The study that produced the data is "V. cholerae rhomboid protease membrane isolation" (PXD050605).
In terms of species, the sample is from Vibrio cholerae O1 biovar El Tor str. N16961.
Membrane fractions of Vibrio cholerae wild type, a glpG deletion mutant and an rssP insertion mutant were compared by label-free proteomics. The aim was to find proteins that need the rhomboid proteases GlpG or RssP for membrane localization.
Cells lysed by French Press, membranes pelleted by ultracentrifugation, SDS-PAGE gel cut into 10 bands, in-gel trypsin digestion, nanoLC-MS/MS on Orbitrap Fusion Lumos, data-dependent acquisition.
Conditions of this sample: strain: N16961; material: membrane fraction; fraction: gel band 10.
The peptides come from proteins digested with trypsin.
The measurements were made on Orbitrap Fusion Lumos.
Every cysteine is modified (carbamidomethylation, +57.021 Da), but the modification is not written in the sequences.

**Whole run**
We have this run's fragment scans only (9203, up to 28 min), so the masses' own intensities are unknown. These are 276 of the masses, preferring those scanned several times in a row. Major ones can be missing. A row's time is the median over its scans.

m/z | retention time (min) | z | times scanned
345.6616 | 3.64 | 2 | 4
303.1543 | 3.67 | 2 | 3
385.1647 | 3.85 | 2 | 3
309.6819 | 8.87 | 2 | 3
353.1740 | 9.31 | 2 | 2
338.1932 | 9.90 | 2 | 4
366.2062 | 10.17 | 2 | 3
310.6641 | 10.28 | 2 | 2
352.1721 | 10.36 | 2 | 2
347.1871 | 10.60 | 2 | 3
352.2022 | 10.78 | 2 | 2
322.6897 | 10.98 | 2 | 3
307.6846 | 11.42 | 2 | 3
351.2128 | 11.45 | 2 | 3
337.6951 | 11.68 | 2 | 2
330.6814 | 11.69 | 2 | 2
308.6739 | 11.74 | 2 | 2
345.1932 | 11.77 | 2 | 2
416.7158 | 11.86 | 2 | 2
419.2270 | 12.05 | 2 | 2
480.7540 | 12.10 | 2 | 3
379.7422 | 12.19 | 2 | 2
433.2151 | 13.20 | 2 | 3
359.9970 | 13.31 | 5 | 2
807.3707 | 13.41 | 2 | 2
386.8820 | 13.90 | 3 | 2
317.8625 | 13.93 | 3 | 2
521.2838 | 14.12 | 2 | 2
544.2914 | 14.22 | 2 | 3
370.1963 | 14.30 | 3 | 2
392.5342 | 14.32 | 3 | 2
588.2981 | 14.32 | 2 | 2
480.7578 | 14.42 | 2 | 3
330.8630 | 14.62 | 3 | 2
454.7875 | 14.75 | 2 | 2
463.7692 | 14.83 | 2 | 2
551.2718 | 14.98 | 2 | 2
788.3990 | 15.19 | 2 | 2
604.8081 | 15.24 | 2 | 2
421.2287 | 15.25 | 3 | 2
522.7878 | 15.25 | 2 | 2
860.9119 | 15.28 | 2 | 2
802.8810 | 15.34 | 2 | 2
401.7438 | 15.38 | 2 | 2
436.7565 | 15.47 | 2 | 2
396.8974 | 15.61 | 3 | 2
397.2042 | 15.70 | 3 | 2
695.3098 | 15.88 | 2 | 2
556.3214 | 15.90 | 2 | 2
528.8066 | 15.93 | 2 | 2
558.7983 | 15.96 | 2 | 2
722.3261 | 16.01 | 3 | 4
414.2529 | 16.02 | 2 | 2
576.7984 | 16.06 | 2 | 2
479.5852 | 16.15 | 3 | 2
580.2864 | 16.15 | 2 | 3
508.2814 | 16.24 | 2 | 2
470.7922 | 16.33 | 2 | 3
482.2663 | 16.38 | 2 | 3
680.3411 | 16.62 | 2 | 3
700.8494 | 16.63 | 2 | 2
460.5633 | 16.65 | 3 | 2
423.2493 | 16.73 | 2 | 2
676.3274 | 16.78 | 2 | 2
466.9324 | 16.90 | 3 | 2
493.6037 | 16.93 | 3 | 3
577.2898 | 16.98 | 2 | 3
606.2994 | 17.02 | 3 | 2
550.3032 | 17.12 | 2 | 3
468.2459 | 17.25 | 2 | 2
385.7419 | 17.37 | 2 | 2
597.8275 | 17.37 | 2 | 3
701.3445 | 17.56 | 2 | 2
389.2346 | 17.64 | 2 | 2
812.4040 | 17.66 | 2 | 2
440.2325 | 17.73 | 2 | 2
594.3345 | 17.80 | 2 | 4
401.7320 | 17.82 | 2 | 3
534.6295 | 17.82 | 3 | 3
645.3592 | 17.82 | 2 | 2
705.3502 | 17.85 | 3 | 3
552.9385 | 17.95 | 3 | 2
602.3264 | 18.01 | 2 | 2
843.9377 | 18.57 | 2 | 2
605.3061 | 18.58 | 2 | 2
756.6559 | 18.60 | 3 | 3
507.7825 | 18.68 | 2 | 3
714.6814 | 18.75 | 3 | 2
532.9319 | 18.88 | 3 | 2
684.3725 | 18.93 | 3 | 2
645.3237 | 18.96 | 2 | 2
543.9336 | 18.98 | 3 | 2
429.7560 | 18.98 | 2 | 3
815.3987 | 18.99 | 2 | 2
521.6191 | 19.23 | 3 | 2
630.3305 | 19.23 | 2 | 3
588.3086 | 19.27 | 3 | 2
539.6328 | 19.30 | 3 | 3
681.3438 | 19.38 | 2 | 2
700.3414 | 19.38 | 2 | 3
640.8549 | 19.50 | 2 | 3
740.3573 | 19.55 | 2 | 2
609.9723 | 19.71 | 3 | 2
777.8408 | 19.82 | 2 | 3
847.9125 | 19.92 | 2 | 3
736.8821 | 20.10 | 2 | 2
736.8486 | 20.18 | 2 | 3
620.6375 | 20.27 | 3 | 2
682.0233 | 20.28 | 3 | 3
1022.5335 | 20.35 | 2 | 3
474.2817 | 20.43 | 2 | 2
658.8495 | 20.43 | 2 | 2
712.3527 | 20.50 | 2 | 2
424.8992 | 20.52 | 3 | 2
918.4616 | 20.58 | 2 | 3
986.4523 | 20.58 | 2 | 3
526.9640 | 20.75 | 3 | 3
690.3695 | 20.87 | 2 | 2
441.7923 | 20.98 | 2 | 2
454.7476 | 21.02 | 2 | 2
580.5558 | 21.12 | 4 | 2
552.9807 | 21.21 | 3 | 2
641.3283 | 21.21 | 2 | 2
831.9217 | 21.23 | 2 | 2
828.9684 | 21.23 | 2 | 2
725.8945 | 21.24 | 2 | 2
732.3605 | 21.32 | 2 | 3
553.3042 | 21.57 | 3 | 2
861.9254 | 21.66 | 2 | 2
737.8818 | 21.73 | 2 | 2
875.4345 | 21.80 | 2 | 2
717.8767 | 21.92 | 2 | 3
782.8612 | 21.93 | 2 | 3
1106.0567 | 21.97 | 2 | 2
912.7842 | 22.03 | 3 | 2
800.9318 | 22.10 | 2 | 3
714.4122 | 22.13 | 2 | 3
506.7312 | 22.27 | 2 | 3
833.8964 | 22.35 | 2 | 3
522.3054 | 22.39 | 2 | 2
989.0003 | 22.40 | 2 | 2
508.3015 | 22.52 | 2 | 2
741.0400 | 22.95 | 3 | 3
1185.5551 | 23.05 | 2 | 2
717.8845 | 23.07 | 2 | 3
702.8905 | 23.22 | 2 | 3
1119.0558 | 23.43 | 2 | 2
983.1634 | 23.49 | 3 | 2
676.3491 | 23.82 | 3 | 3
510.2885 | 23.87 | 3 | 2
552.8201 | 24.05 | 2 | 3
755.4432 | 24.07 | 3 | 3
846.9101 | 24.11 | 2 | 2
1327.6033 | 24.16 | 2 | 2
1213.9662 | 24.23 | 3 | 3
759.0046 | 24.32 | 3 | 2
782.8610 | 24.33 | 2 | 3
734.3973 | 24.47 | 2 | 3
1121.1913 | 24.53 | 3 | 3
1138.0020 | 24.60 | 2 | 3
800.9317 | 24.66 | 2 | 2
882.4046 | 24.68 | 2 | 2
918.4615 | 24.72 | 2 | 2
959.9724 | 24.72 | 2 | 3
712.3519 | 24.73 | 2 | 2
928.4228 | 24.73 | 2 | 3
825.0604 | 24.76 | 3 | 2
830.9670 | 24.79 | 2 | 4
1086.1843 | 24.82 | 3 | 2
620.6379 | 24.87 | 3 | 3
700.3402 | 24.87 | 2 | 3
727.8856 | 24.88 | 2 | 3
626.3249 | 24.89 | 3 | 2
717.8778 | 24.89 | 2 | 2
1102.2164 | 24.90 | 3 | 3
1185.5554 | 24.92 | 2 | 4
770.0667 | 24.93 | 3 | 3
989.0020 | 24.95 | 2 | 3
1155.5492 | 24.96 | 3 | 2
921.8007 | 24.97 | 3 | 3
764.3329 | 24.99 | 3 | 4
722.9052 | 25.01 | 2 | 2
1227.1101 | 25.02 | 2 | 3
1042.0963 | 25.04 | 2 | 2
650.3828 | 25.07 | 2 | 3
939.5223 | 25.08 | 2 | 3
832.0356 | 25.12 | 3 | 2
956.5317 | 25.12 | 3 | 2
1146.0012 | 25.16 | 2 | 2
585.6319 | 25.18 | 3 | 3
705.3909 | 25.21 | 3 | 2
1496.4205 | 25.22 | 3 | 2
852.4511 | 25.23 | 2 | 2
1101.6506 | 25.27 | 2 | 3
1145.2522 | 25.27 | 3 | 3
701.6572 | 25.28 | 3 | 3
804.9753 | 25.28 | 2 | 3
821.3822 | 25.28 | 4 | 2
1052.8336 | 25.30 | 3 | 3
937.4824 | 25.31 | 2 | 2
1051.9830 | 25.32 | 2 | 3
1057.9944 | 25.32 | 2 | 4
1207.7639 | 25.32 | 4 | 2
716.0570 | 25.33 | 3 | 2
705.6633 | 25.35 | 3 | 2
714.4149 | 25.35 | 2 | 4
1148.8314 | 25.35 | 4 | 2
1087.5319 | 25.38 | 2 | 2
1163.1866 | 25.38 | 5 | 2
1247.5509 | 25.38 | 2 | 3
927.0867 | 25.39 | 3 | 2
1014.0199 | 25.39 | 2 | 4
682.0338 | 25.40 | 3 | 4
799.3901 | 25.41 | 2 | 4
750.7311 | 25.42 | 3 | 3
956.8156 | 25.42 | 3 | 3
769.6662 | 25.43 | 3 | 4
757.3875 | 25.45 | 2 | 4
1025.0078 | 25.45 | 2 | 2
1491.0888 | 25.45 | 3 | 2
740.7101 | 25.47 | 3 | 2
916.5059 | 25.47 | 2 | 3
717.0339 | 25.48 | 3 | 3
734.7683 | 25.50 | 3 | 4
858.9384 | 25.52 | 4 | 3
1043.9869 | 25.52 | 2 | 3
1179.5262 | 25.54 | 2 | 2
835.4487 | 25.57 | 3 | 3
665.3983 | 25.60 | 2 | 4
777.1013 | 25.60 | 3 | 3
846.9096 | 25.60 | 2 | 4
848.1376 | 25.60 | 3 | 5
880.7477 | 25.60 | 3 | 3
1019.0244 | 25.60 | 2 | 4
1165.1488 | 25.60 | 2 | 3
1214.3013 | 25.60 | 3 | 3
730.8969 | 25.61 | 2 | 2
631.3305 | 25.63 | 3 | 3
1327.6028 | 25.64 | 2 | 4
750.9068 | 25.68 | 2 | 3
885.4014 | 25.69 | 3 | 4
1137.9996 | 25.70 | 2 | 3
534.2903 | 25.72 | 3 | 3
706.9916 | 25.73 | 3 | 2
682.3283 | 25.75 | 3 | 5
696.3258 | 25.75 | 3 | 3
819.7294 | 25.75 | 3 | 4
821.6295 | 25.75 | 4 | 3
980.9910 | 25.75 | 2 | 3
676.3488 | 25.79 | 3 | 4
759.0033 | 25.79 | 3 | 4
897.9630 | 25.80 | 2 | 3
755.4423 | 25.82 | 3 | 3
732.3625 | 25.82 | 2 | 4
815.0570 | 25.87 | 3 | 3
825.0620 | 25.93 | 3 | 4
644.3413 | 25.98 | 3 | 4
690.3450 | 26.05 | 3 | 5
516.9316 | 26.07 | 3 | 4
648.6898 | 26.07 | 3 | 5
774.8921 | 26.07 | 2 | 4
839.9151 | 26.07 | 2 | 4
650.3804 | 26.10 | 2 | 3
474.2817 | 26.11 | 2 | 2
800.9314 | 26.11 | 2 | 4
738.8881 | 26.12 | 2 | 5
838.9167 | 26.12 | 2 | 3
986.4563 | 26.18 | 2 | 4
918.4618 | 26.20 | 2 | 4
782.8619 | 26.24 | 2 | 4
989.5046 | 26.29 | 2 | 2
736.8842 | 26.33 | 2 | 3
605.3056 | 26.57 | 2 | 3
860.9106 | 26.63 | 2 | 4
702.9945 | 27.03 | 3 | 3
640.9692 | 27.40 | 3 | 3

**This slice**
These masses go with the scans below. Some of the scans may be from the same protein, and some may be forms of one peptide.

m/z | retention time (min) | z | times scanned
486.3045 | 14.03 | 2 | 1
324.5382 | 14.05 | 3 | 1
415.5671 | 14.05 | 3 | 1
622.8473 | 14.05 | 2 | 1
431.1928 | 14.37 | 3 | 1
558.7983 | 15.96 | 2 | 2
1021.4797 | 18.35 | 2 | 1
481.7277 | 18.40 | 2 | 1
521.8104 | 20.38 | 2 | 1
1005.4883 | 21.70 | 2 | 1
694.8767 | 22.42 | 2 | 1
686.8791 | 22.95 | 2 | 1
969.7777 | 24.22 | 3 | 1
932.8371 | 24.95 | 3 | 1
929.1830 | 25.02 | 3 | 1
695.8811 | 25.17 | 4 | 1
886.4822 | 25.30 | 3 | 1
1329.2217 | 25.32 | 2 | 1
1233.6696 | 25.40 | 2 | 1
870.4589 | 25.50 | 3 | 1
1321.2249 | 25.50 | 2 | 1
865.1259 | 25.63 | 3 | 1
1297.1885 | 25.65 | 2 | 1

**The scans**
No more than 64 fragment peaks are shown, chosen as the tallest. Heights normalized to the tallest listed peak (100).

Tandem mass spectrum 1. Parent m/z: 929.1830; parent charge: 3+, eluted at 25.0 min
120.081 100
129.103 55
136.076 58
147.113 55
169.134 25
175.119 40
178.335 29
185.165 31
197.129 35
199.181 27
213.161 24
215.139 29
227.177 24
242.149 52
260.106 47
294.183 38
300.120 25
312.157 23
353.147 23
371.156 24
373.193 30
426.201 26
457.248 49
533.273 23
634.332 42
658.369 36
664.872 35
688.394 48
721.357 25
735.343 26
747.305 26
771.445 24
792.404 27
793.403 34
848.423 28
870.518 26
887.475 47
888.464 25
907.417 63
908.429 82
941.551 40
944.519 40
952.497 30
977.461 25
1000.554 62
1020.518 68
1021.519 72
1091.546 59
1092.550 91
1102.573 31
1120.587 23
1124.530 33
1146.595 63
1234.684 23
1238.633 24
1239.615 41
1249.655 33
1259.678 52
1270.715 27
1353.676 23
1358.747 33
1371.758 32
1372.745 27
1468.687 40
Candidates:
1) KAM[Oxidation]LQDIAILTGGVVISEEIGLELEK (0.90)
Protein: Chaperonin GroEL 1 (groEL1, Q9KNR7) (or a close relative)
Peaks accounted for: y1 147.113 | y6 688.394 | y10 1146.595 | y11 1259.678 | y12 1358.747 | b8 887.475 | b9 1000.554 | b13^2 664.872 | y1-H2O 129.103 | y8-NH3^2 457.248

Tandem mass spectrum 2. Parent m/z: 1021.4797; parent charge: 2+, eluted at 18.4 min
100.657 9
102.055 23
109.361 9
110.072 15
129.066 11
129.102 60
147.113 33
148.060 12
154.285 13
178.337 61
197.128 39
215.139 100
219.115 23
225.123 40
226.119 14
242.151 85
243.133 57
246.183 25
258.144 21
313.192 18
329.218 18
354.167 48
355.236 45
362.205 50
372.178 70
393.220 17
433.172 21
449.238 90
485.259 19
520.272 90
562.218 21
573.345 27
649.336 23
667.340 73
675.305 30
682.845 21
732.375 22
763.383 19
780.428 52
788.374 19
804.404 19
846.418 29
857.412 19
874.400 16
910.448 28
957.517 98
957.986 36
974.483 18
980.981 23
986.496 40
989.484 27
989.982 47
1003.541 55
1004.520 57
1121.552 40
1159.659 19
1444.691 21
Candidates:
1) EIELEDKFQNM[Oxidation]GAQM[Oxidation]VK (0.99)
Protein: Chaperonin GroEL 1 (groEL1, Q9KNR7) (or a close relative)
Peaks accounted for: y1 147.113 | y2 246.183 | y3 393.220 | y6 649.336 | b2 243.133 | b3 372.178 | b4 485.259 | b7 857.412 | y1-H2O 129.102 | y3-CH4SO 329.218 | y7-CH4SO 732.375 | y8-CH4SO 846.418 | b2-H2O 225.123 | b3-H2O 354.167 | b8-H2O 986.496 | a1 102.055 | a2 215.139 | p-CH4SO^2 989.484 | p-CH4SO^2 M+1 989.982

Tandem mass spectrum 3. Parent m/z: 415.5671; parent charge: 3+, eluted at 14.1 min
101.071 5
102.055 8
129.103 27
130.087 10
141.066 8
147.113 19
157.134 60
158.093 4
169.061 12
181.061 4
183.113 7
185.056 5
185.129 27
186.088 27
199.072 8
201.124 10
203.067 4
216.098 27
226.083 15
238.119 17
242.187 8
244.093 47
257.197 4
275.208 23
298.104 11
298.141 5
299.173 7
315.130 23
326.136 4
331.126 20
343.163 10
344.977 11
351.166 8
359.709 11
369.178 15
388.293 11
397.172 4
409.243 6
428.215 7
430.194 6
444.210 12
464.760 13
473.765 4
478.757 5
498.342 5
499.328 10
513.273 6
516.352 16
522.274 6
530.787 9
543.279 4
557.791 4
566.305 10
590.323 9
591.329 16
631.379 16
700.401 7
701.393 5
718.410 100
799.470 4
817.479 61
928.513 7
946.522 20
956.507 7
Candidates:
1) LANEVSDQLKK (0.99)
Protein: ParA family protein (VC_2773, Q9KNG6)
Peaks accounted for: y1 147.113 | y2 275.208 | y3 388.293 | y4 516.352 | y5 631.379 | y6 718.410 | y6^2 359.709 | y7 817.479 | y7^2 409.243 | y8 946.522 | y8^2 473.765 | y9^2 530.787 | y10^2 566.305 | b2 185.129 | b3 299.173 | b4 428.215 | y1-H2O 129.103 | y1-NH3 130.087 | y2-H2O 257.197 | y4-H2O 498.342 | y4-NH3 499.328 | y6-H2O 700.401 | y7-H2O 799.470 | y8-H2O 928.513 | y8-H2O^2 464.760 | y9-NH3^2 522.274 | y10-NH3^2 557.791 | a2 157.134 | int. AN-CO 158.093 | int. SD-H2O 185.056 | int. AN 186.088 | int. SD 203.067 | int. NE-CO 216.098 | int. NE-H2O 226.083 | int. LK 242.187 | int. NE 244.093 | int. ANE 315.130 | int. SDQ 331.126 | int. NEV 343.163 | int. NEVS 430.194 | int. SDQL 444.210 | imm(Q) 101.071 | imm(E) 102.055

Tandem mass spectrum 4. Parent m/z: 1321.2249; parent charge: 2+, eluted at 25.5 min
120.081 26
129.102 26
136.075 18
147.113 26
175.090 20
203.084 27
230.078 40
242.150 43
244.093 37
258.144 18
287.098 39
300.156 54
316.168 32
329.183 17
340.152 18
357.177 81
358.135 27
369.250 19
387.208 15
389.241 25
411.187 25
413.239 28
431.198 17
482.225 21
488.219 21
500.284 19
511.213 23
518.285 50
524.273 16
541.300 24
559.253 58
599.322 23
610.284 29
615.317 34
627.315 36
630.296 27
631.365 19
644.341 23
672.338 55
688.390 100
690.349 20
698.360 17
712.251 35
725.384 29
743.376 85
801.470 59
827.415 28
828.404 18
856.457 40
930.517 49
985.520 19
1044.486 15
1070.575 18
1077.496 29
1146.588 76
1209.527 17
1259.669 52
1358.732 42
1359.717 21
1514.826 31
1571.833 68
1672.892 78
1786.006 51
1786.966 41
Relative to scan 1, the neutral mass is about 144.09 Da lighter. Recurring here: scan 1's y1, y6, y10, y11 and y12. Moved by the same mass: that scan's b8 to 743.376 (b7 here), b9 to 856.457 (b8 here).
Candidates:
1) AMLQDIAILTGGVVISEEIGLELEK (0.99)
Protein: Chaperonin GroEL 1 (groEL1, Q9KNR7) (or a close relative)
Peaks accounted for: y1 147.113 | y3 389.241 | y4 518.285 | y5 631.365 | y6 688.390 | y7 801.470 | y8 930.517 | y10 1146.588 | y11 1259.669 | y12 1358.732 | y14 1514.826 | y15 1571.833 | y16 1672.892 | b2 203.084 | b3 316.168 | b5 559.253 | b6 672.338 | b7 743.376 | b8 856.457 | y1-H2O 129.102 | y2-H2O 258.144 | a2 175.090 | a6 644.341 | int. LQ 242.150 | int. QD 244.093 | int. DIA 300.156 | int. LTGG 329.183 | int. LQD 357.177 | int. GVVI 369.250 | int. DIAI 413.239 | int. MLQD 488.219

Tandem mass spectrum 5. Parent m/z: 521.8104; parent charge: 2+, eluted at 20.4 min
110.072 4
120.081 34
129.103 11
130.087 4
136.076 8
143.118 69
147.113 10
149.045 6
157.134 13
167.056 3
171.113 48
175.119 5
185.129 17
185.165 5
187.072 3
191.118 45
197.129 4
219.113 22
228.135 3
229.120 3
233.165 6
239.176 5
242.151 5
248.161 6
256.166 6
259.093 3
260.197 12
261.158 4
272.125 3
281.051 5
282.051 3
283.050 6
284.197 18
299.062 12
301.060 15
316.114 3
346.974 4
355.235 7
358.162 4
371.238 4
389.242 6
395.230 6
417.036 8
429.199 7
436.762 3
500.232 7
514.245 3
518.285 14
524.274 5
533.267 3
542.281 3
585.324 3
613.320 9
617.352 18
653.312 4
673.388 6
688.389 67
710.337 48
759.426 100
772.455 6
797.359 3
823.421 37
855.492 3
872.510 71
Candidates:
1) AVIAAVEELK (0.99)
Protein: Chaperonin GroEL 1 (groEL1, Q9KNR7) (or a close relative)
Peaks accounted for: y1 147.113 | y2 260.197 | y3 389.242 | y4 518.285 | y5 617.352 | y6 688.389 | y7 759.426 | y8 872.510 | y8^2 436.762 | b2 171.113 | b3 284.197 | b4 355.235 | y1-H2O 129.103 | y1-NH3 130.087 | y8-NH3 855.492 | a2 143.118 | int. IA-CO 157.134 | int. IA 185.129 | int. VE 229.120 | int. AAV 242.151 | int. IAA 256.166 | int. EE 259.093 | int. VEE 358.162 | int. AVEE 429.199

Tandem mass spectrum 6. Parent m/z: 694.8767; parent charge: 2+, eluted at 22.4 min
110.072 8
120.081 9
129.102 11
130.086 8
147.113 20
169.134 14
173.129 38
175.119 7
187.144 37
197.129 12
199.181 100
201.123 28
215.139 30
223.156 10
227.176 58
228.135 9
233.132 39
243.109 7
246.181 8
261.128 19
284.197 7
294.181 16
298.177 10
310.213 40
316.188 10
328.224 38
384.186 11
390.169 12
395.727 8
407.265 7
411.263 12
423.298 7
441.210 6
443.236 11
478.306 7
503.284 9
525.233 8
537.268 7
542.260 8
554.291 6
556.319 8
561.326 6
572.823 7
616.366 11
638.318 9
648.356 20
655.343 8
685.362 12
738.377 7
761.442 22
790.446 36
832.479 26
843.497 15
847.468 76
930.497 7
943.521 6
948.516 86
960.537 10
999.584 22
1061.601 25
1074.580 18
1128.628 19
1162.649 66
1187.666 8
Candidates:
1) M[Oxidation]LEGVNILADAVK (0.90)
Protein: Chaperonin GroEL 1 (groEL1, Q9KNR7) (or a close relative)
Peaks accounted for: y1 147.113 | y2 246.181 | y5 503.284 | y6 616.366 | y8 843.497 | y10 999.584 | y11 1128.628 | b2 261.128 | b3 390.169 | y1-H2O 129.102 | y1-NH3 130.086 | b2-CH4SO 197.129 | a2 233.132

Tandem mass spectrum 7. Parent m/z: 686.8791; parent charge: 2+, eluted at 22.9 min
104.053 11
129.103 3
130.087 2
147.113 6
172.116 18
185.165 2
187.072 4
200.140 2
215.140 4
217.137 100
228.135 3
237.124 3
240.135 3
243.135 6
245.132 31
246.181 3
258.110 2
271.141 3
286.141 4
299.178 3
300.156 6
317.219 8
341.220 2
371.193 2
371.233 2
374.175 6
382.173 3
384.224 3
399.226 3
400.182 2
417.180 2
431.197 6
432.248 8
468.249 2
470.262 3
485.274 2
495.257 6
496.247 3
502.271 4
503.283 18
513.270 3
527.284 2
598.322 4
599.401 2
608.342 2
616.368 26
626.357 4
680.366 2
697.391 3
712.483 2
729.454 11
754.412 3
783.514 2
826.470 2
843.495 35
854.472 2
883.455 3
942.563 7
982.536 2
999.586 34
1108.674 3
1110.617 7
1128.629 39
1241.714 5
Against scan 6, the neutral mass is about 16.00 Da lighter. Recurring here: scan 6's y1, y2, y5, y6, y8, y10 and y11. Shifted by that mass: scan 6's b2 to 245.132, b3 to 374.175.
Candidates:
1) MLEGVNILADAVK (0.99)
Protein: Chaperonin GroEL 1 (groEL1, Q9KNR7) (or a close relative)
Peaks accounted for: y1 147.113 | y2 246.181 | y3 317.219 | y4 432.248 | y5 503.283 | y6 616.368 | y7 729.454 | y8 843.495 | y9 942.563 | y10 999.586 | y11 1128.629 | y12 1241.714 | b2 245.132 | b3 374.175 | b4 431.197 | y1-H2O 129.103 | y1-NH3 130.087 | y5-H2O 485.274 | y8-NH3 826.470 | y11-H2O 1110.617 | a2 217.137 | int. EG 187.072 | int. NI-CO 200.140 | int. LE-CO 215.140 | int. NI 228.135 | int. LE 243.135 | int. ADA 258.110 | int. GVN 271.141 | int. EGV 286.141 | int. LEG 300.156 | int. NIL 341.220 | int. LADA 371.193 | int. GVNI 384.224 | int. LEGV 399.226 | int. EGVN 400.182 | imm(M) 104.053

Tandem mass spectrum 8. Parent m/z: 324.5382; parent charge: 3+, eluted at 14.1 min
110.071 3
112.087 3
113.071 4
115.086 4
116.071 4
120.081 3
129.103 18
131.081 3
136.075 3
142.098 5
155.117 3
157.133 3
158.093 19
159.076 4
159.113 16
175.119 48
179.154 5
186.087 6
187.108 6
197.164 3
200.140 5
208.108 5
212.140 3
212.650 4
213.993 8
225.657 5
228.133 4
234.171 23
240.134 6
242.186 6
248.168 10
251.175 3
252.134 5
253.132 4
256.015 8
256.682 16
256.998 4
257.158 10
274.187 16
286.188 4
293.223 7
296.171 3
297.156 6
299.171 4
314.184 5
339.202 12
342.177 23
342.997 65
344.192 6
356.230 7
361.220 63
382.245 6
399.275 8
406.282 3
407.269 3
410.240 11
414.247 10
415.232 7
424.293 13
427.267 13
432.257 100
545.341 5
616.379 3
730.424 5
Candidates:
1) LKNALASVR (0.98)
Protein: ParA family protein (VC_2773, Q9KNG6)
Peaks accounted for: y1 175.119 | y2 274.187 | y3 361.220 | y4 432.257 | y5 545.341 | y6 616.379 | y7 730.424 | b2 242.186 | b3 356.230 | b4 427.267 | y1-NH3 158.093 | y2-NH3 257.158 | y3-NH3 344.192 | y4-H2O 414.247 | y4-NH3 415.232 | b3-NH3 339.202 | b4-NH3 410.240 | a4 399.275 | int. AS-CO 131.081 | int. AS 159.076 | int. SV-CO 159.113 | int. NA 186.087 | int. SV 187.108 | int. NAL 299.171 | int. KNA 314.184 | imm(R-NH3) 112.087

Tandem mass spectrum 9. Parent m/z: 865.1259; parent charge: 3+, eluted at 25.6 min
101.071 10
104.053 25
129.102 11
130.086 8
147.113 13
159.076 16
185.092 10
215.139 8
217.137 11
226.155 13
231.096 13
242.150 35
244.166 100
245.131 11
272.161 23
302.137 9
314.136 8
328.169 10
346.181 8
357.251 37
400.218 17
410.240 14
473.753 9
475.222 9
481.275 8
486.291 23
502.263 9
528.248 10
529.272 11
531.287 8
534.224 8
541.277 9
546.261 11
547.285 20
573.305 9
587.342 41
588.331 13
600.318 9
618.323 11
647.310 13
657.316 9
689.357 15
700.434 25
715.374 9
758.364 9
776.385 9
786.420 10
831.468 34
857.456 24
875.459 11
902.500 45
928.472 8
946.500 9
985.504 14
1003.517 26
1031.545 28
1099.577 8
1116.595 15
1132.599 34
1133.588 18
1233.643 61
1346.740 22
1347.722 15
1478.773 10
Candidates:
1) SALQFAASVAGLMITTEAMITELPK (0.99)
Protein: Chaperonin GroEL 1 (groEL1, Q9KNR7) (or a close relative)
Peaks accounted for: y1 147.113 | y2 244.166 | y3 357.251 | y4 486.291 | y5 587.342 | y6 700.434 | y7 831.468 | y8 902.500 | y9 1031.545 | y10 1132.599 | y11 1233.643 | y12 1346.740 | b2 159.076 | b3 272.161 | b4 400.218 | b5 547.285 | b6 618.323 | b7 689.357 | b8 776.385 | b9 875.459 | b10 946.500 | b11 1003.517 | b12 1116.595 | y1-H2O 129.102 | y1-NH3 130.086 | y2-H2O 226.155 | b5-H2O 529.272 | b6-H2O 600.318 | b9-H2O 857.456 | b10-H2O 928.472 | b11-H2O 985.504 | b12-NH3 1099.577 | int. IT 215.139 | int. LM-CO 217.137 | int. TE 231.096 | int. LQ 242.150 | int. LM 245.131 | int. TEA 302.137 | int. MIT-H2O 328.169 | int. MIT 346.181 | int. MITE 475.222 | imm(Q) 101.071 | imm(M) 104.053

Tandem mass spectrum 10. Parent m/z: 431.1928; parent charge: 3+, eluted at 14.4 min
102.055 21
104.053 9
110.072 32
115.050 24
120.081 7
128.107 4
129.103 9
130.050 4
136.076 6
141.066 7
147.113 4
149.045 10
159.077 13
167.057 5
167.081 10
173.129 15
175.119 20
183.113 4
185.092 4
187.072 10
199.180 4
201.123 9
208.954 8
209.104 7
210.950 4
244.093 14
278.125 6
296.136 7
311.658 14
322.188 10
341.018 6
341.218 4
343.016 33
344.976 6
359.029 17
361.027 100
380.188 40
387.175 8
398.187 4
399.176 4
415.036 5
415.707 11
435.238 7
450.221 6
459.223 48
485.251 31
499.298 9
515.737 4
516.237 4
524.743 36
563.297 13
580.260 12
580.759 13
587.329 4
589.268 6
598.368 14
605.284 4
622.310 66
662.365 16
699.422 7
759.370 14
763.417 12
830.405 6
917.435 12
Candidates:
1) NEMSDLNANQR (0.85)
Protein: Toxin HigB-2 (higB-2, Q9KMA6)
Peaks accounted for: y1 175.119 | y7 830.405 | y7^2 415.707 | y8 917.435 | y8^2 459.223 | y9^2 524.743 | y10^2 589.268 | b2 244.093 | y8-H2O^2 450.221 | y9-H2O^2 515.737 | y9-NH3^2 516.237 | y10-H2O^2 580.260 | y10-NH3^2 580.759 | imm(E) 102.055 | imm(M) 104.053

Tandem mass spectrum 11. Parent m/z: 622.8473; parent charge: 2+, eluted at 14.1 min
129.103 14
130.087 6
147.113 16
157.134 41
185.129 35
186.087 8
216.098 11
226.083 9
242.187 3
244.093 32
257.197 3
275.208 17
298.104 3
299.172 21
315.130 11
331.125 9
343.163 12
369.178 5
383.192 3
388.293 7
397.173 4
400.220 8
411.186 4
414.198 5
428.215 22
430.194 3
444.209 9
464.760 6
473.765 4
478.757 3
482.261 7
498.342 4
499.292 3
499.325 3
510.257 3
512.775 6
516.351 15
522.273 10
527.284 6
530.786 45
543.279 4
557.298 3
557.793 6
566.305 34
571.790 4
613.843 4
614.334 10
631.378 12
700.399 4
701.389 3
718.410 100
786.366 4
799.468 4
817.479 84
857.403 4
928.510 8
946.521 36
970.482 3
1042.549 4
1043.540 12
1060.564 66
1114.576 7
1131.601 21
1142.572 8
The same neutral mass as scan 3, at another charge and at about the same time. The peaks in common include that scan's y4, y5, y6, y7, y8, y8^2, y9^2 and y10^2.
Candidates:
1) LANEVSDQLKK (0.99)
Protein: ParA family protein (VC_2773, Q9KNG6)
Peaks accounted for: y1 147.113 | y2 275.208 | y3 388.293 | y4 516.351 | y5 631.378 | y6 718.410 | y7 817.479 | y8 946.521 | y8^2 473.765 | y9 1060.564 | y9^2 530.786 | y10 1131.601 | y10^2 566.305 | b2 185.129 | b3 299.172 | b4 428.215 | b5 527.284 | b8 857.403 | b9 970.482 | y1-H2O 129.103 | y1-NH3 130.087 | y2-H2O 257.197 | y4-H2O 498.342 | y4-NH3 499.325 | y6-H2O 700.399 | y6-NH3 701.389 | y7-H2O 799.468 | y8-H2O 928.510 | y8-H2O^2 464.760 | y9-H2O 1042.549 | y9-NH3 1043.540 | y9-NH3^2 522.273 | y10-NH3 1114.576 | y10-H2O^2 557.298 | y10-NH3^2 557.793 | b4-NH3 411.186 | b5-NH3 510.257 | a2 157.134 | a4 400.220 | a5 499.292 | p-H2O^2 613.843 | p-NH3^2 614.334 | int. AN 186.087 | int. NE-CO 216.098 | int. NE-H2O 226.083 | int. LK 242.187 | int. NE 244.093 | int. ANE 315.130 | int. SDQ 331.125 | int. NEV 343.163 | int. ANEV 414.198 | int. NEVS 430.194 | int. SDQL 444.209

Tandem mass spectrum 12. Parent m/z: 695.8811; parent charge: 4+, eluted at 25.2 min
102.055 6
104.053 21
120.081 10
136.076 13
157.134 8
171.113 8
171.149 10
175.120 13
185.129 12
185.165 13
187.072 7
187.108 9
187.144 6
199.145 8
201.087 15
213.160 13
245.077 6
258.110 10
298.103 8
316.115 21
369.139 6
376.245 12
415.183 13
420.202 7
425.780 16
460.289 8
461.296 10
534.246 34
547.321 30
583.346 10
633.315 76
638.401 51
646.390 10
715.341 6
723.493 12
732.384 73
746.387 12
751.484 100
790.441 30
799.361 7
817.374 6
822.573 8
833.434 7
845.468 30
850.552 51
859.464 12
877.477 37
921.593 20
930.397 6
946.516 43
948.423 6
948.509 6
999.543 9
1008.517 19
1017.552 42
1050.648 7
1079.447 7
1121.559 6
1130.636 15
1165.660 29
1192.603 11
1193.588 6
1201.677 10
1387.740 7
Candidates:
1) ASRPLLIVAEDVEGEALATLVVNNMR (0.99)
Protein: Chaperonin GroEL 1 (groEL1, Q9KNR7) (or a close relative)
Peaks accounted for: y1 175.120 | y3 420.202 | y4 534.246 | y5 633.315 | y6 732.384 | y7 845.468 | y8 946.516 | y9 1017.552 | y10 1130.636 | y11 1201.677 | y13 1387.740 | b6 638.401 | b7 751.484 | b7^2 376.245 | b8 850.552 | b8^2 425.780 | b9 921.593 | b9^2 461.296 | b11 1165.660 | y9-H2O 999.543 | a7 723.493 | int. VA 171.113 | int. VV-CO 171.149 | int. IV-CO 185.165 | int. EG 187.072 | int. VV 199.145 | int. AE 201.087 | int. IV 213.160 | int. ED 245.077 | int. GEA 258.110 | int. AED-H2O 298.103 | int. AED 316.115 | int. VAED 415.183 | imm(E) 102.055 | imm(M) 104.053
Probable co-eluting peptide: IAAEMVDSMMMSGSVSAITR (3+, m/z 696.32): b2 185.129 | y4 460.289 | y5 547.321 | y6 646.390 | y8 790.441 | b8 817.374 | y9 877.477 | b9 948.423 | y10 1008.517

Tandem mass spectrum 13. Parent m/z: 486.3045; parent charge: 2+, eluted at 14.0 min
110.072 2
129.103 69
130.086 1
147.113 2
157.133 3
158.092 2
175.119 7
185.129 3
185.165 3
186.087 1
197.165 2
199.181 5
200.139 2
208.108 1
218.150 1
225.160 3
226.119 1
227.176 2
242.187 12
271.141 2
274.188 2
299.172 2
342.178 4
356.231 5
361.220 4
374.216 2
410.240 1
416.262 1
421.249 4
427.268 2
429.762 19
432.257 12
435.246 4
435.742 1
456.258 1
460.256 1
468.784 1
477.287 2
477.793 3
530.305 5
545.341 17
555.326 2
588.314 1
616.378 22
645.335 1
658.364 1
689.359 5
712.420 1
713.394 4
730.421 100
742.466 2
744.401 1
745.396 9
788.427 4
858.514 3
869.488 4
Same neutral mass as scan 8, at another charge and at about the same time. Recurring here: scan 8's b4, y1, y2, y3, y4, y5, y6 and y7.
Candidates:
1) LKNALASVR (0.99)
Protein: ParA family protein (VC_2773, Q9KNG6)
Peaks accounted for: y1 175.119 | y2 274.188 | y3 361.220 | y4 432.257 | y5 545.341 | y6 616.378 | y7 730.421 | y8 858.514 | y8^2 429.762 | b2 242.187 | b3 356.231 | b4 427.268 | y1-NH3 158.092 | y7-NH3 713.394 | y8-NH3^2 421.249 | b2-NH3 225.160 | b4-NH3 410.240 | p-NH3^2 477.793 | int. AL-CO 157.133 | int. AL 185.129 | int. NA 186.087 | int. NAL 299.172

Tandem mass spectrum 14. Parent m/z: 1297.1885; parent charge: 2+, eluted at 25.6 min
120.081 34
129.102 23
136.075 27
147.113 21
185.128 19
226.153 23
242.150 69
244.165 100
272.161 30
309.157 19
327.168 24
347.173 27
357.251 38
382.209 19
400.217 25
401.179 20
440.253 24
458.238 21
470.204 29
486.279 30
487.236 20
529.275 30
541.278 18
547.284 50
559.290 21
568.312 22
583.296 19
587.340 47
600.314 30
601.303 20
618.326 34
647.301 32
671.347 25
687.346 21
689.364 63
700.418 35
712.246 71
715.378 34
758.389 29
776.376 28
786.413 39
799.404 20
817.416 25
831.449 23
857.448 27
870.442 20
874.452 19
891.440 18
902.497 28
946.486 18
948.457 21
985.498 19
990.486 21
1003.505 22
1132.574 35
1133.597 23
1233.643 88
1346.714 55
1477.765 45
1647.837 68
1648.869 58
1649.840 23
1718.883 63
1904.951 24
The same neutral mass as scan 9, in a different charge state and at about the same time. Shared peaks include scan 9's y3, y5, y6, y7, y8, y10, y11 and y12.
Candidates:
1) SALQFAASVAGLMITTEAMITELPK (0.99)
Protein: Chaperonin GroEL 1 (groEL1, Q9KNR7) (or a close relative)
Peaks accounted for: y1 147.113 | y2 244.165 | y3 357.251 | y5 587.340 | y6 700.418 | y7 831.449 | y8 902.497 | y10 1132.574 | y11 1233.643 | y12 1346.714 | y13 1477.765 | y15 1647.837 | y16 1718.883 | b3 272.161 | b4 400.217 | b5 547.284 | b6 618.326 | b7 689.364 | b10 946.486 | b11 1003.505 | y1-H2O 129.102 | y2-H2O 226.153 | b4-H2O 382.209 | b5-H2O 529.275 | b6-H2O 600.314 | b6-NH3 601.303 | b7-H2O 671.347 | b8-H2O 758.389 | b9-H2O 857.448 | b11-H2O 985.498 | int. AL 185.128 | int. LQ 242.150 | imm(F) 120.081

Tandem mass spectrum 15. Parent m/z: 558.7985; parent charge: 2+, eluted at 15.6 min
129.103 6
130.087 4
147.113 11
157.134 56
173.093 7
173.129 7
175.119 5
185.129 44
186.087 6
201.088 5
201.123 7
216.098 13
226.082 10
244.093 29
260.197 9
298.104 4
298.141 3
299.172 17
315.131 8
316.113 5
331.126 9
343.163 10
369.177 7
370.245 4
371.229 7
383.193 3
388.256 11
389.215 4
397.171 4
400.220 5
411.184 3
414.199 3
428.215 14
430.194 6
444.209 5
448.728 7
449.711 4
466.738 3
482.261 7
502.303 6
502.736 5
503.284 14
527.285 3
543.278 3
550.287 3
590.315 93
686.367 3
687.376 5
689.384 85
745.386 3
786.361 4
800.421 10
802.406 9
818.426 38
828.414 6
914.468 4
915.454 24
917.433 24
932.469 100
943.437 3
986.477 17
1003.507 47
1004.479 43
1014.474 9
Relative to scan 3, the neutral mass is about 128.10 Da lighter. The peaks in common include scan 3's b2, b3, b4 and y1. Shifted by that mass: that scan's y3 to 260.197 (y2 here), y4 to 388.256 (y3 here), y5 to 503.284 (y4 here), y6 to 590.315 (y5 here), y7 to 689.384 (y6 here).
Candidates:
1) LANEVSDQLK (0.99)
Protein: ParA family protein (VC_2773, Q9KNG6)
Peaks accounted for: y1 147.113 | y2 260.197 | y3 388.256 | y4 503.284 | y5 590.315 | y6 689.384 | y7 818.426 | y8 932.469 | y8^2 466.738 | y9 1003.507 | b2 185.129 | b3 299.172 | b4 428.215 | b5 527.285 | y1-H2O 129.103 | y1-NH3 130.087 | y3-H2O 370.245 | y3-NH3 371.229 | y7-H2O 800.421 | y9-NH3 986.477 | b4-NH3 411.184 | a2 157.134 | a4 400.220 | p-NH3^2 550.287 | int. AN 186.087 | int. NE-CO 216.098 | int. NE-H2O 226.082 | int. NE 244.093 | int. ANE 315.131 | int. SDQ 331.126 | int. NEV 343.163 | int. ANEV 414.199 | int. NEVS 430.194 | int. SDQL 444.209

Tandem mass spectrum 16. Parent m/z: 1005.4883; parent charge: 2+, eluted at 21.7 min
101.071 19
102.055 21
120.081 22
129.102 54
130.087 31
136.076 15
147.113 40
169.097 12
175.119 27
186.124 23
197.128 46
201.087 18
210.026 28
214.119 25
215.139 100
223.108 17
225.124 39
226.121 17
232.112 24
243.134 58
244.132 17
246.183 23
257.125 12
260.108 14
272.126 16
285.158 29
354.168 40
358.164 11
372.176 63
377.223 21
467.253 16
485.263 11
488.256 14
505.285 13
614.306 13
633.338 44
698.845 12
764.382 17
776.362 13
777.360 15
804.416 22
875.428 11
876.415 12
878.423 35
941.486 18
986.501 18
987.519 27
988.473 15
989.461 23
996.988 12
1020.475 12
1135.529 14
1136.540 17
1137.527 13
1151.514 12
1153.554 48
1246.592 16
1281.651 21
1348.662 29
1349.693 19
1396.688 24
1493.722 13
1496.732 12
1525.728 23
Relative to scan 2, this peptide measures about 31.98 Da lighter. The peaks in common include that scan's b2, b3, b4, y1 and y2.
Candidates:
1) EIELEDKFQNMGAQMVK (0.99)
Protein: Chaperonin GroEL 1 (groEL1, Q9KNR7) (or a close relative)
Peaks accounted for: y1 147.113 | y2 246.183 | y3 377.223 | y4 505.285 | y6 633.338 | y7 764.382 | y8 878.423 | y10 1153.554 | y11 1281.651 | y12 1396.688 | y12^2 698.845 | y13 1525.728 | b2 243.134 | b3 372.176 | b4 485.263 | b5 614.306 | b10 1246.592 | y1-H2O 129.102 | y1-NH3 130.087 | y4-NH3 488.256 | y9-NH3 989.461 | y10-NH3 1136.540 | y15-H2O^2 875.428 | b2-H2O 225.124 | b3-H2O 354.168 | b4-H2O 467.253 | b8-H2O 986.501 | a1 102.055 | a2 215.139 | p-NH3^2 996.988 | int. QM-CO 232.112 | int. DK 244.132 | int. GAQ 257.125 | int. QM 260.108 | int. LED 358.164 | imm(Q) 101.071 | imm(F) 120.081

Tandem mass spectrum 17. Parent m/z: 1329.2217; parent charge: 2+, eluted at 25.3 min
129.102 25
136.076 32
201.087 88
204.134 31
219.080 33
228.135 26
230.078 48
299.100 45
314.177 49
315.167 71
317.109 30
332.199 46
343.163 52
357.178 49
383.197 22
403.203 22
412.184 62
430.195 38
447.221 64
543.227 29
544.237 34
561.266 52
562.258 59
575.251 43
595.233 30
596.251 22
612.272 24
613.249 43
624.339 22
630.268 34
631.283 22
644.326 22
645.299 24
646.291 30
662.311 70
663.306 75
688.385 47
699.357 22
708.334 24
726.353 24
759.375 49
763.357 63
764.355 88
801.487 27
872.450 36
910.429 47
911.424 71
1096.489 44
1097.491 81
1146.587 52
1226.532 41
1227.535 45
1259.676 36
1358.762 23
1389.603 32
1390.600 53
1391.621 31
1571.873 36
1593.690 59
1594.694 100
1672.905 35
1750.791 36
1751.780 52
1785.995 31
Against scan 4, this peptide measures about 15.99 Da heavier. Shared peaks include scan 4's y6, y7, y10, y11, y12 and y16. Moved by the same mass: that scan's b2 to 219.080, b5 to 575.251, b7 to 759.375, b8 to 872.450.
Candidates:
1) AM[Oxidation]LQDIAILTGGVVISEEIGLELEK (0.90)
Protein: Chaperonin GroEL 1 (groEL1, Q9KNR7) (or a close relative)
Peaks accounted for: y6 688.385 | y7 801.487 | y10 1146.587 | y11 1259.676 | y12 1358.762 | y15 1571.873 | y16 1672.905 | y17 1785.995 | b2 219.080 | b5 575.251 | b7 759.375 | b8 872.450 | y1-H2O 129.102 | b6-CH4SO 624.339

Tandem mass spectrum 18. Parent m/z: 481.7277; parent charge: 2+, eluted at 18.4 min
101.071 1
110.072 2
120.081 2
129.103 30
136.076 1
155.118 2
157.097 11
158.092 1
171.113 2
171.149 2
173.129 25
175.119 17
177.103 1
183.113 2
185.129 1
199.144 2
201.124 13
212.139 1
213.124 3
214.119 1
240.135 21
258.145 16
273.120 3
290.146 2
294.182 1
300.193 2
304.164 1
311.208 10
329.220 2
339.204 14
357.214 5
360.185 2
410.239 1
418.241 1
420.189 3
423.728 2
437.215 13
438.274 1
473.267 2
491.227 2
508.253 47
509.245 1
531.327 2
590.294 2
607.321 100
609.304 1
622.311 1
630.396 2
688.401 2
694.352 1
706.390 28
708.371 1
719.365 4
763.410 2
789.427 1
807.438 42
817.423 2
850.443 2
Candidates:
1) ENPNFWR (0.40)
Protein: Methyl-accepting chemotaxis protein (VC_1406, Q9KS54), if the peptide is right
Peaks accounted for: y1 175.119 | y4 622.311 | y5 719.365 | y5^2 360.185 | y1-NH3 158.092 | imm(F) 120.081
Probable co-eluting peptide: GVTVVAFDR (2+, m/z 482.27): b2 157.097 | b3 258.145 | y2 290.146 | b4 357.214 | y3 437.215 | y4 508.253 | y5 607.321 | y6 706.390 | y7 807.438

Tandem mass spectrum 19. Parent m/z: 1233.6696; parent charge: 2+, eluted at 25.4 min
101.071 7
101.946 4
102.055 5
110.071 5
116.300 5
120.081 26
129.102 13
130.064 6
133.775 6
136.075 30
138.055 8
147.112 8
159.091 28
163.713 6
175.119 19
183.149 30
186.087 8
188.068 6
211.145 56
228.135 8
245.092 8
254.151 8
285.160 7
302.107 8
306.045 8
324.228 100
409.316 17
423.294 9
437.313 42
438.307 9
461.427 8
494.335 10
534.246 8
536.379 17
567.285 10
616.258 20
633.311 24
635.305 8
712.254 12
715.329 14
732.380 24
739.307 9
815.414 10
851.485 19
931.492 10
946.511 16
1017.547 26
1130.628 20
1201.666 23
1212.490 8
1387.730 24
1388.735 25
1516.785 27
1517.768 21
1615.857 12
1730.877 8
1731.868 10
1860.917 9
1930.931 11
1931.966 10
Compared with scan 12, this peptide measures about 314.17 Da lighter. Shared peaks include scan 12's y4, y5, y6, y8, y9, y10, y11 and y13. Shifted by that mass: that scan's b6 to 324.228 (b3 here), b7 to 437.313 (b4 here), b8 to 536.379 (b5 here), b11 to 851.485 (b8 here).
Candidates:
1) PLLIVAEDVEGEALATLVVNNMR (0.99)
Protein: Chaperonin GroEL 1 (groEL1, Q9KNR7) (or a close relative)
Peaks accounted for: y1 175.119 | y4 534.246 | y5 633.311 | y6 732.380 | y8 946.511 | y9 1017.547 | y10 1130.628 | y11 1201.666 | y13 1387.730 | y14 1516.785 | y15 1615.857 | y16 1730.877 | y18 1930.931 | b2 211.145 | b3 324.228 | b4 437.313 | b5 536.379 | b8 851.485 | a2 183.149 | a4 409.316 | imm(E) 102.055 | y13 M+1 1388.735 | y16 M+1 1731.868

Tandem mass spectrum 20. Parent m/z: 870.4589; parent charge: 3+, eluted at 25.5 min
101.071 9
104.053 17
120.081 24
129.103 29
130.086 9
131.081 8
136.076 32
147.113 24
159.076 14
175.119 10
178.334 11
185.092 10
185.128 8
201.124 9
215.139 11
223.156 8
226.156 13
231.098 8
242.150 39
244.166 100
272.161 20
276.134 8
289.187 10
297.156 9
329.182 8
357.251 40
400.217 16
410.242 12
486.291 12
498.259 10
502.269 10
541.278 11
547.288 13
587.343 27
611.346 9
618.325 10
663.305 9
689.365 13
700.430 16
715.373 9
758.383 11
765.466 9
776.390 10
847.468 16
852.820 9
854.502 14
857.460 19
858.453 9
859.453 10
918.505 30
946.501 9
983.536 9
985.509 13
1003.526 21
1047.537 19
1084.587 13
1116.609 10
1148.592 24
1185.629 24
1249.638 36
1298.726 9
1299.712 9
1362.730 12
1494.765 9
Compared with scan 14, this peptide measures about 15.99 Da heavier. Shared peaks include that scan's b7, b10, b11, y1, y2, y3, y5 and y6. Moved by the same mass: scan 14's y8 to 918.505, y10 to 1148.592, y11 to 1249.638, y12 to 1362.730.
Candidates:
1) SALQFAASVAGLMITTEAM[Oxidation]ITELPK (0.99)
Protein: Chaperonin GroEL 1 (groEL1, Q9KNR7) (or a close relative)
Peaks accounted for: y1 147.113 | y2 244.166 | y3 357.251 | y4 486.291 | y5 587.343 | y6 700.430 | y7 847.468 | y8 918.505 | y9 1047.537 | y10 1148.592 | y11 1249.638 | y12 1362.730 | b2 159.076 | b3 272.161 | b4 400.217 | b5 547.288 | b6 618.325 | b7 689.365 | b8 776.390 | b10 946.501 | b11 1003.526 | b12 1116.609 | y1-H2O 129.103 | y1-NH3 130.086 | y2-H2O 226.156 | y8-CH4SO 854.502 | y10-CH4SO 1084.587 | y12-CH4SO 1298.726 | y16-NH3^2 859.453 | b8-H2O 758.383 | b9-H2O 857.460 | b11-H2O 985.509 | a2 131.081 | int. AL 185.128 | int. IT 215.139 | int. TE 231.098 | int. LQ 242.150 | int. QF 276.134 | int. AASV 329.182 | imm(Q) 101.071 | imm(M) 104.053 | imm(F) 120.081

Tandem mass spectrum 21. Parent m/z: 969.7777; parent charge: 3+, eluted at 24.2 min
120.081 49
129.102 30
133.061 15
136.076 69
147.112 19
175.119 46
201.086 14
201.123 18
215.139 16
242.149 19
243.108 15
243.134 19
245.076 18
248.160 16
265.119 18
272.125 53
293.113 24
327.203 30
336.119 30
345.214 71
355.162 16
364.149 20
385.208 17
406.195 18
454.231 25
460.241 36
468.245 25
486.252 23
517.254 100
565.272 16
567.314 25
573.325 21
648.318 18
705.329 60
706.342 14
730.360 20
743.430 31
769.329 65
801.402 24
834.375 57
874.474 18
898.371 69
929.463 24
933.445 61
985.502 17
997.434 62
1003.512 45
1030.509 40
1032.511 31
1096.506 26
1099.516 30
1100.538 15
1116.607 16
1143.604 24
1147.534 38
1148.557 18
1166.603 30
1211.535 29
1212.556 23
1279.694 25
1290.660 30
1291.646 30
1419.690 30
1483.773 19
Candidates:
1) AGEGNYGYNAATGVYGDMIEMGILDPTK (0.90)
Protein: Chaperonin GroEL 1 (groEL1, Q9KNR7)
Peaks accounted for: y1 147.112 | y2 248.160 | y3 345.214 | y4 460.241 | y5 573.325 | y7 743.430 | y8 874.474 | y9 1003.512 | y10 1116.607 | y13 1419.690 | y1-H2O 129.102 | y3-H2O 327.203 | y9-H2O 985.502 | int. YGD 336.119 | imm(Y) 136.076

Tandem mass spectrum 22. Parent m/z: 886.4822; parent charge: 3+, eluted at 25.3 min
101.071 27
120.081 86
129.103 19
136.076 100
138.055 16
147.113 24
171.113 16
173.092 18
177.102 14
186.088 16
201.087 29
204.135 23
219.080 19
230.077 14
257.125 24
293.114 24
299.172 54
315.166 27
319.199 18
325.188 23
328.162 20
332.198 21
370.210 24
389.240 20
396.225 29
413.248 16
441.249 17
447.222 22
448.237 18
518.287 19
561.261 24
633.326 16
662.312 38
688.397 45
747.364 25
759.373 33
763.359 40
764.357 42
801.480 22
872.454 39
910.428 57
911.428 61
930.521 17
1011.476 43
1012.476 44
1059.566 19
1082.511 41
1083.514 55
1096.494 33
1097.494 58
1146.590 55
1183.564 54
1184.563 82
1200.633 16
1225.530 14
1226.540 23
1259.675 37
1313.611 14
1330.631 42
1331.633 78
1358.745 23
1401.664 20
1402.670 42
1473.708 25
Same neutral mass as scan 17, at another charge and at about the same time. Shared peaks include that scan's b2, b7, b8, y6, y7, y10, y11 and y12.
Candidates:
1) AM[Oxidation]LQDIAILTGGVVISEEIGLELEK (0.99)
Protein: Chaperonin GroEL 1 (groEL1, Q9KNR7) (or a close relative)
Peaks accounted for: y1 147.113 | y3 389.240 | y4 518.287 | y6 688.397 | y7 801.480 | y8 930.521 | y9 1059.566 | y10 1146.590 | y11 1259.675 | y12 1358.745 | b2 219.080 | b7 759.373 | b8 872.454 | b12 1200.633 | y1-H2O 129.103 | b4-CH4SO 396.225 | imm(Q) 101.071
Probable co-eluting peptide: LGQAAFTATYNNAETAK (2+, m/z 885.94): b2 171.113 | b3 299.172 | y3 319.199 | b4 370.210 | b5 441.249 | y6 633.326 | y7 747.364 | y8 910.428 | y9 1011.476 | y10 1082.511 | y11 1183.564 | y12 1330.631 | y13 1401.664

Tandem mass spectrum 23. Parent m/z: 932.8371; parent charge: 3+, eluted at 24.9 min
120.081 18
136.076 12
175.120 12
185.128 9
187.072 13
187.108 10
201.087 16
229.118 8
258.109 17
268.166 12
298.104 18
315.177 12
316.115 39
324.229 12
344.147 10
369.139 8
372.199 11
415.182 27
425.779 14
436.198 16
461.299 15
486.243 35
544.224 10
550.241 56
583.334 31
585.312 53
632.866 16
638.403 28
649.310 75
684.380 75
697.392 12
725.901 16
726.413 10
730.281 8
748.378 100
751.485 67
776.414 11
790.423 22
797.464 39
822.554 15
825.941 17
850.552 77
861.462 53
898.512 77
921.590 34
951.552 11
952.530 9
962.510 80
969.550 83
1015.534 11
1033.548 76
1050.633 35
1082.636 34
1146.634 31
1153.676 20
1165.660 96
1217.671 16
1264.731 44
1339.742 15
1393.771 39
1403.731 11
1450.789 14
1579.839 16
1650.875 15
Compared with scan 12, this peptide measures about 15.99 Da heavier. The peaks in common include that scan's b6, b7, b8, b8^2, b9, b9^2, b11 and y1. Moved by the same mass: scan 12's y3 to 436.198, y4 to 550.241, y5 to 649.310, y6 to 748.378, y7 to 861.462.
Candidates:
1) ASRPLLIVAEDVEGEALATLVVNNM[Oxidation]R (0.99)
Protein: Chaperonin GroEL 1 (groEL1, Q9KNR7) (or a close relative)
Peaks accounted for: y1 175.120 | y3 436.198 | y4 550.241 | y5 649.310 | y6 748.378 | y7 861.462 | y8 962.510 | y9 1033.548 | y10 1146.634 | y11 1217.671 | y13 1403.731 | b3 315.177 | b6 638.403 | b7 751.485 | b8 850.552 | b8^2 425.779 | b9 921.590 | b9^2 461.299 | b10 1050.633 | b11 1165.660 | b11^2 583.334 | b12 1264.731 | b12^2 632.866 | b13 1393.771 | b13^2 697.392 | b14 1450.789 | b14^2 725.901 | b15 1579.839 | b15^2 790.423 | b16 1650.875 | b16^2 825.941 | y3-CH4SO 372.199 | y4-CH4SO 486.243 | y5-CH4SO 585.312 | y6-CH4SO 684.380 | y7-CH4SO 797.464 | y8-CH4SO 898.512 | y9-CH4SO 969.550 | y9-H2O 1015.534 | y10-CH4SO 1082.636 | y11-CH4SO 1153.676 | y13-CH4SO 1339.742 | a8 822.554 | int. AL 185.128 | int. EG 187.072 | int. AE 201.087 | int. VE 229.118 | int. GEA 258.109 | int. AED-H2O 298.104 | int. AED 316.115 | int. PLL 324.229 | int. EDV 344.147 | int. VAED 415.182

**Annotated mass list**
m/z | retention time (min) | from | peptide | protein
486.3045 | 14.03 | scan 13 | LKNALASVR | ParA family protein (Q9KNG6)
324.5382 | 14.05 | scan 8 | LKNALASVR | ParA family protein (Q9KNG6)
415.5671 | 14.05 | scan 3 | LANEVSDQLKK | ParA family protein (Q9KNG6)
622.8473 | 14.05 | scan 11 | LANEVSDQLKK | ParA family protein (Q9KNG6)
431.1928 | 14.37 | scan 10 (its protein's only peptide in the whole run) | NEMSDLNANQR | higB-2 (rests on one peptide)
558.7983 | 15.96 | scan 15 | LANEVSDQLK | ParA family protein (Q9KNG6)
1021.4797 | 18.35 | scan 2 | EIELEDKFQNM[Oxidation]GAQM[Oxidation]VK | groEL1 (or a close relative)
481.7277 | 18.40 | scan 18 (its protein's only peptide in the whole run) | ENPNFWR (only a guess) | Methyl-accepting chemotaxis protein (Q9KS54), if the peptide is right (rests on one peptide)
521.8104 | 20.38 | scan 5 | AVIAAVEELK | groEL1 (or a close relative)
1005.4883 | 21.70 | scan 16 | EIELEDKFQNMGAQMVK | groEL1 (or a close relative)
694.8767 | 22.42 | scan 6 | M[Oxidation]LEGVNILADAVK | groEL1 (or a close relative)
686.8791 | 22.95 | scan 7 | MLEGVNILADAVK | groEL1 (or a close relative)
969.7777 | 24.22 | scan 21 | AGEGNYGYNAATGVYGDMIEMGILDPTK | groEL1
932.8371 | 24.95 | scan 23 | ASRPLLIVAEDVEGEALATLVVNNM[Oxidation]R | groEL1 (or a close relative)
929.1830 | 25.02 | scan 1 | KAM[Oxidation]LQDIAILTGGVVISEEIGLELEK | groEL1 (or a close relative)
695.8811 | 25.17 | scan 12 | ASRPLLIVAEDVEGEALATLVVNNMR | groEL1 (or a close relative)
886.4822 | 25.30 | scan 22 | AM[Oxidation]LQDIAILTGGVVISEEIGLELEK | groEL1 (or a close relative)
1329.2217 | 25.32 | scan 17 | AM[Oxidation]LQDIAILTGGVVISEEIGLELEK | groEL1 (or a close relative)
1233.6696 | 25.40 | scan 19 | PLLIVAEDVEGEALATLVVNNMR | groEL1 (or a close relative)
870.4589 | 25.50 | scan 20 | SALQFAASVAGLMITTEAM[Oxidation]ITELPK | groEL1 (or a close relative)
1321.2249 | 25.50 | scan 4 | AMLQDIAILTGGVVISEEIGLELEK | groEL1 (or a close relative)
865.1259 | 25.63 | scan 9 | SALQFAASVAGLMITTEAMITELPK | groEL1 (or a close relative)
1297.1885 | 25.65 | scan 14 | SALQFAASVAGLMITTEAMITELPK | groEL1 (or a close relative)

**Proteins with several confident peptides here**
- Scans 1, 2, 4, 5, 6, 7, 9, 12, 14, 16, 17, 19, 20, 21, 22 and 23: 9 peptides of Chaperonin GroEL 1 (groEL1, Q9KNR7). These scans cover residues 16-28, 59-75, 123-132, 243-268, 286-311, 471-498 and 502-526 of its 544 residues. 8 of the peptides could also come from a close relative.
- Scans 3, 8, 11, 13 and 15: 3 peptides of ParA family protein (VC_2773, Q9KNG6). These scans cover residues 108-116 and 192-202 of its 257 residues.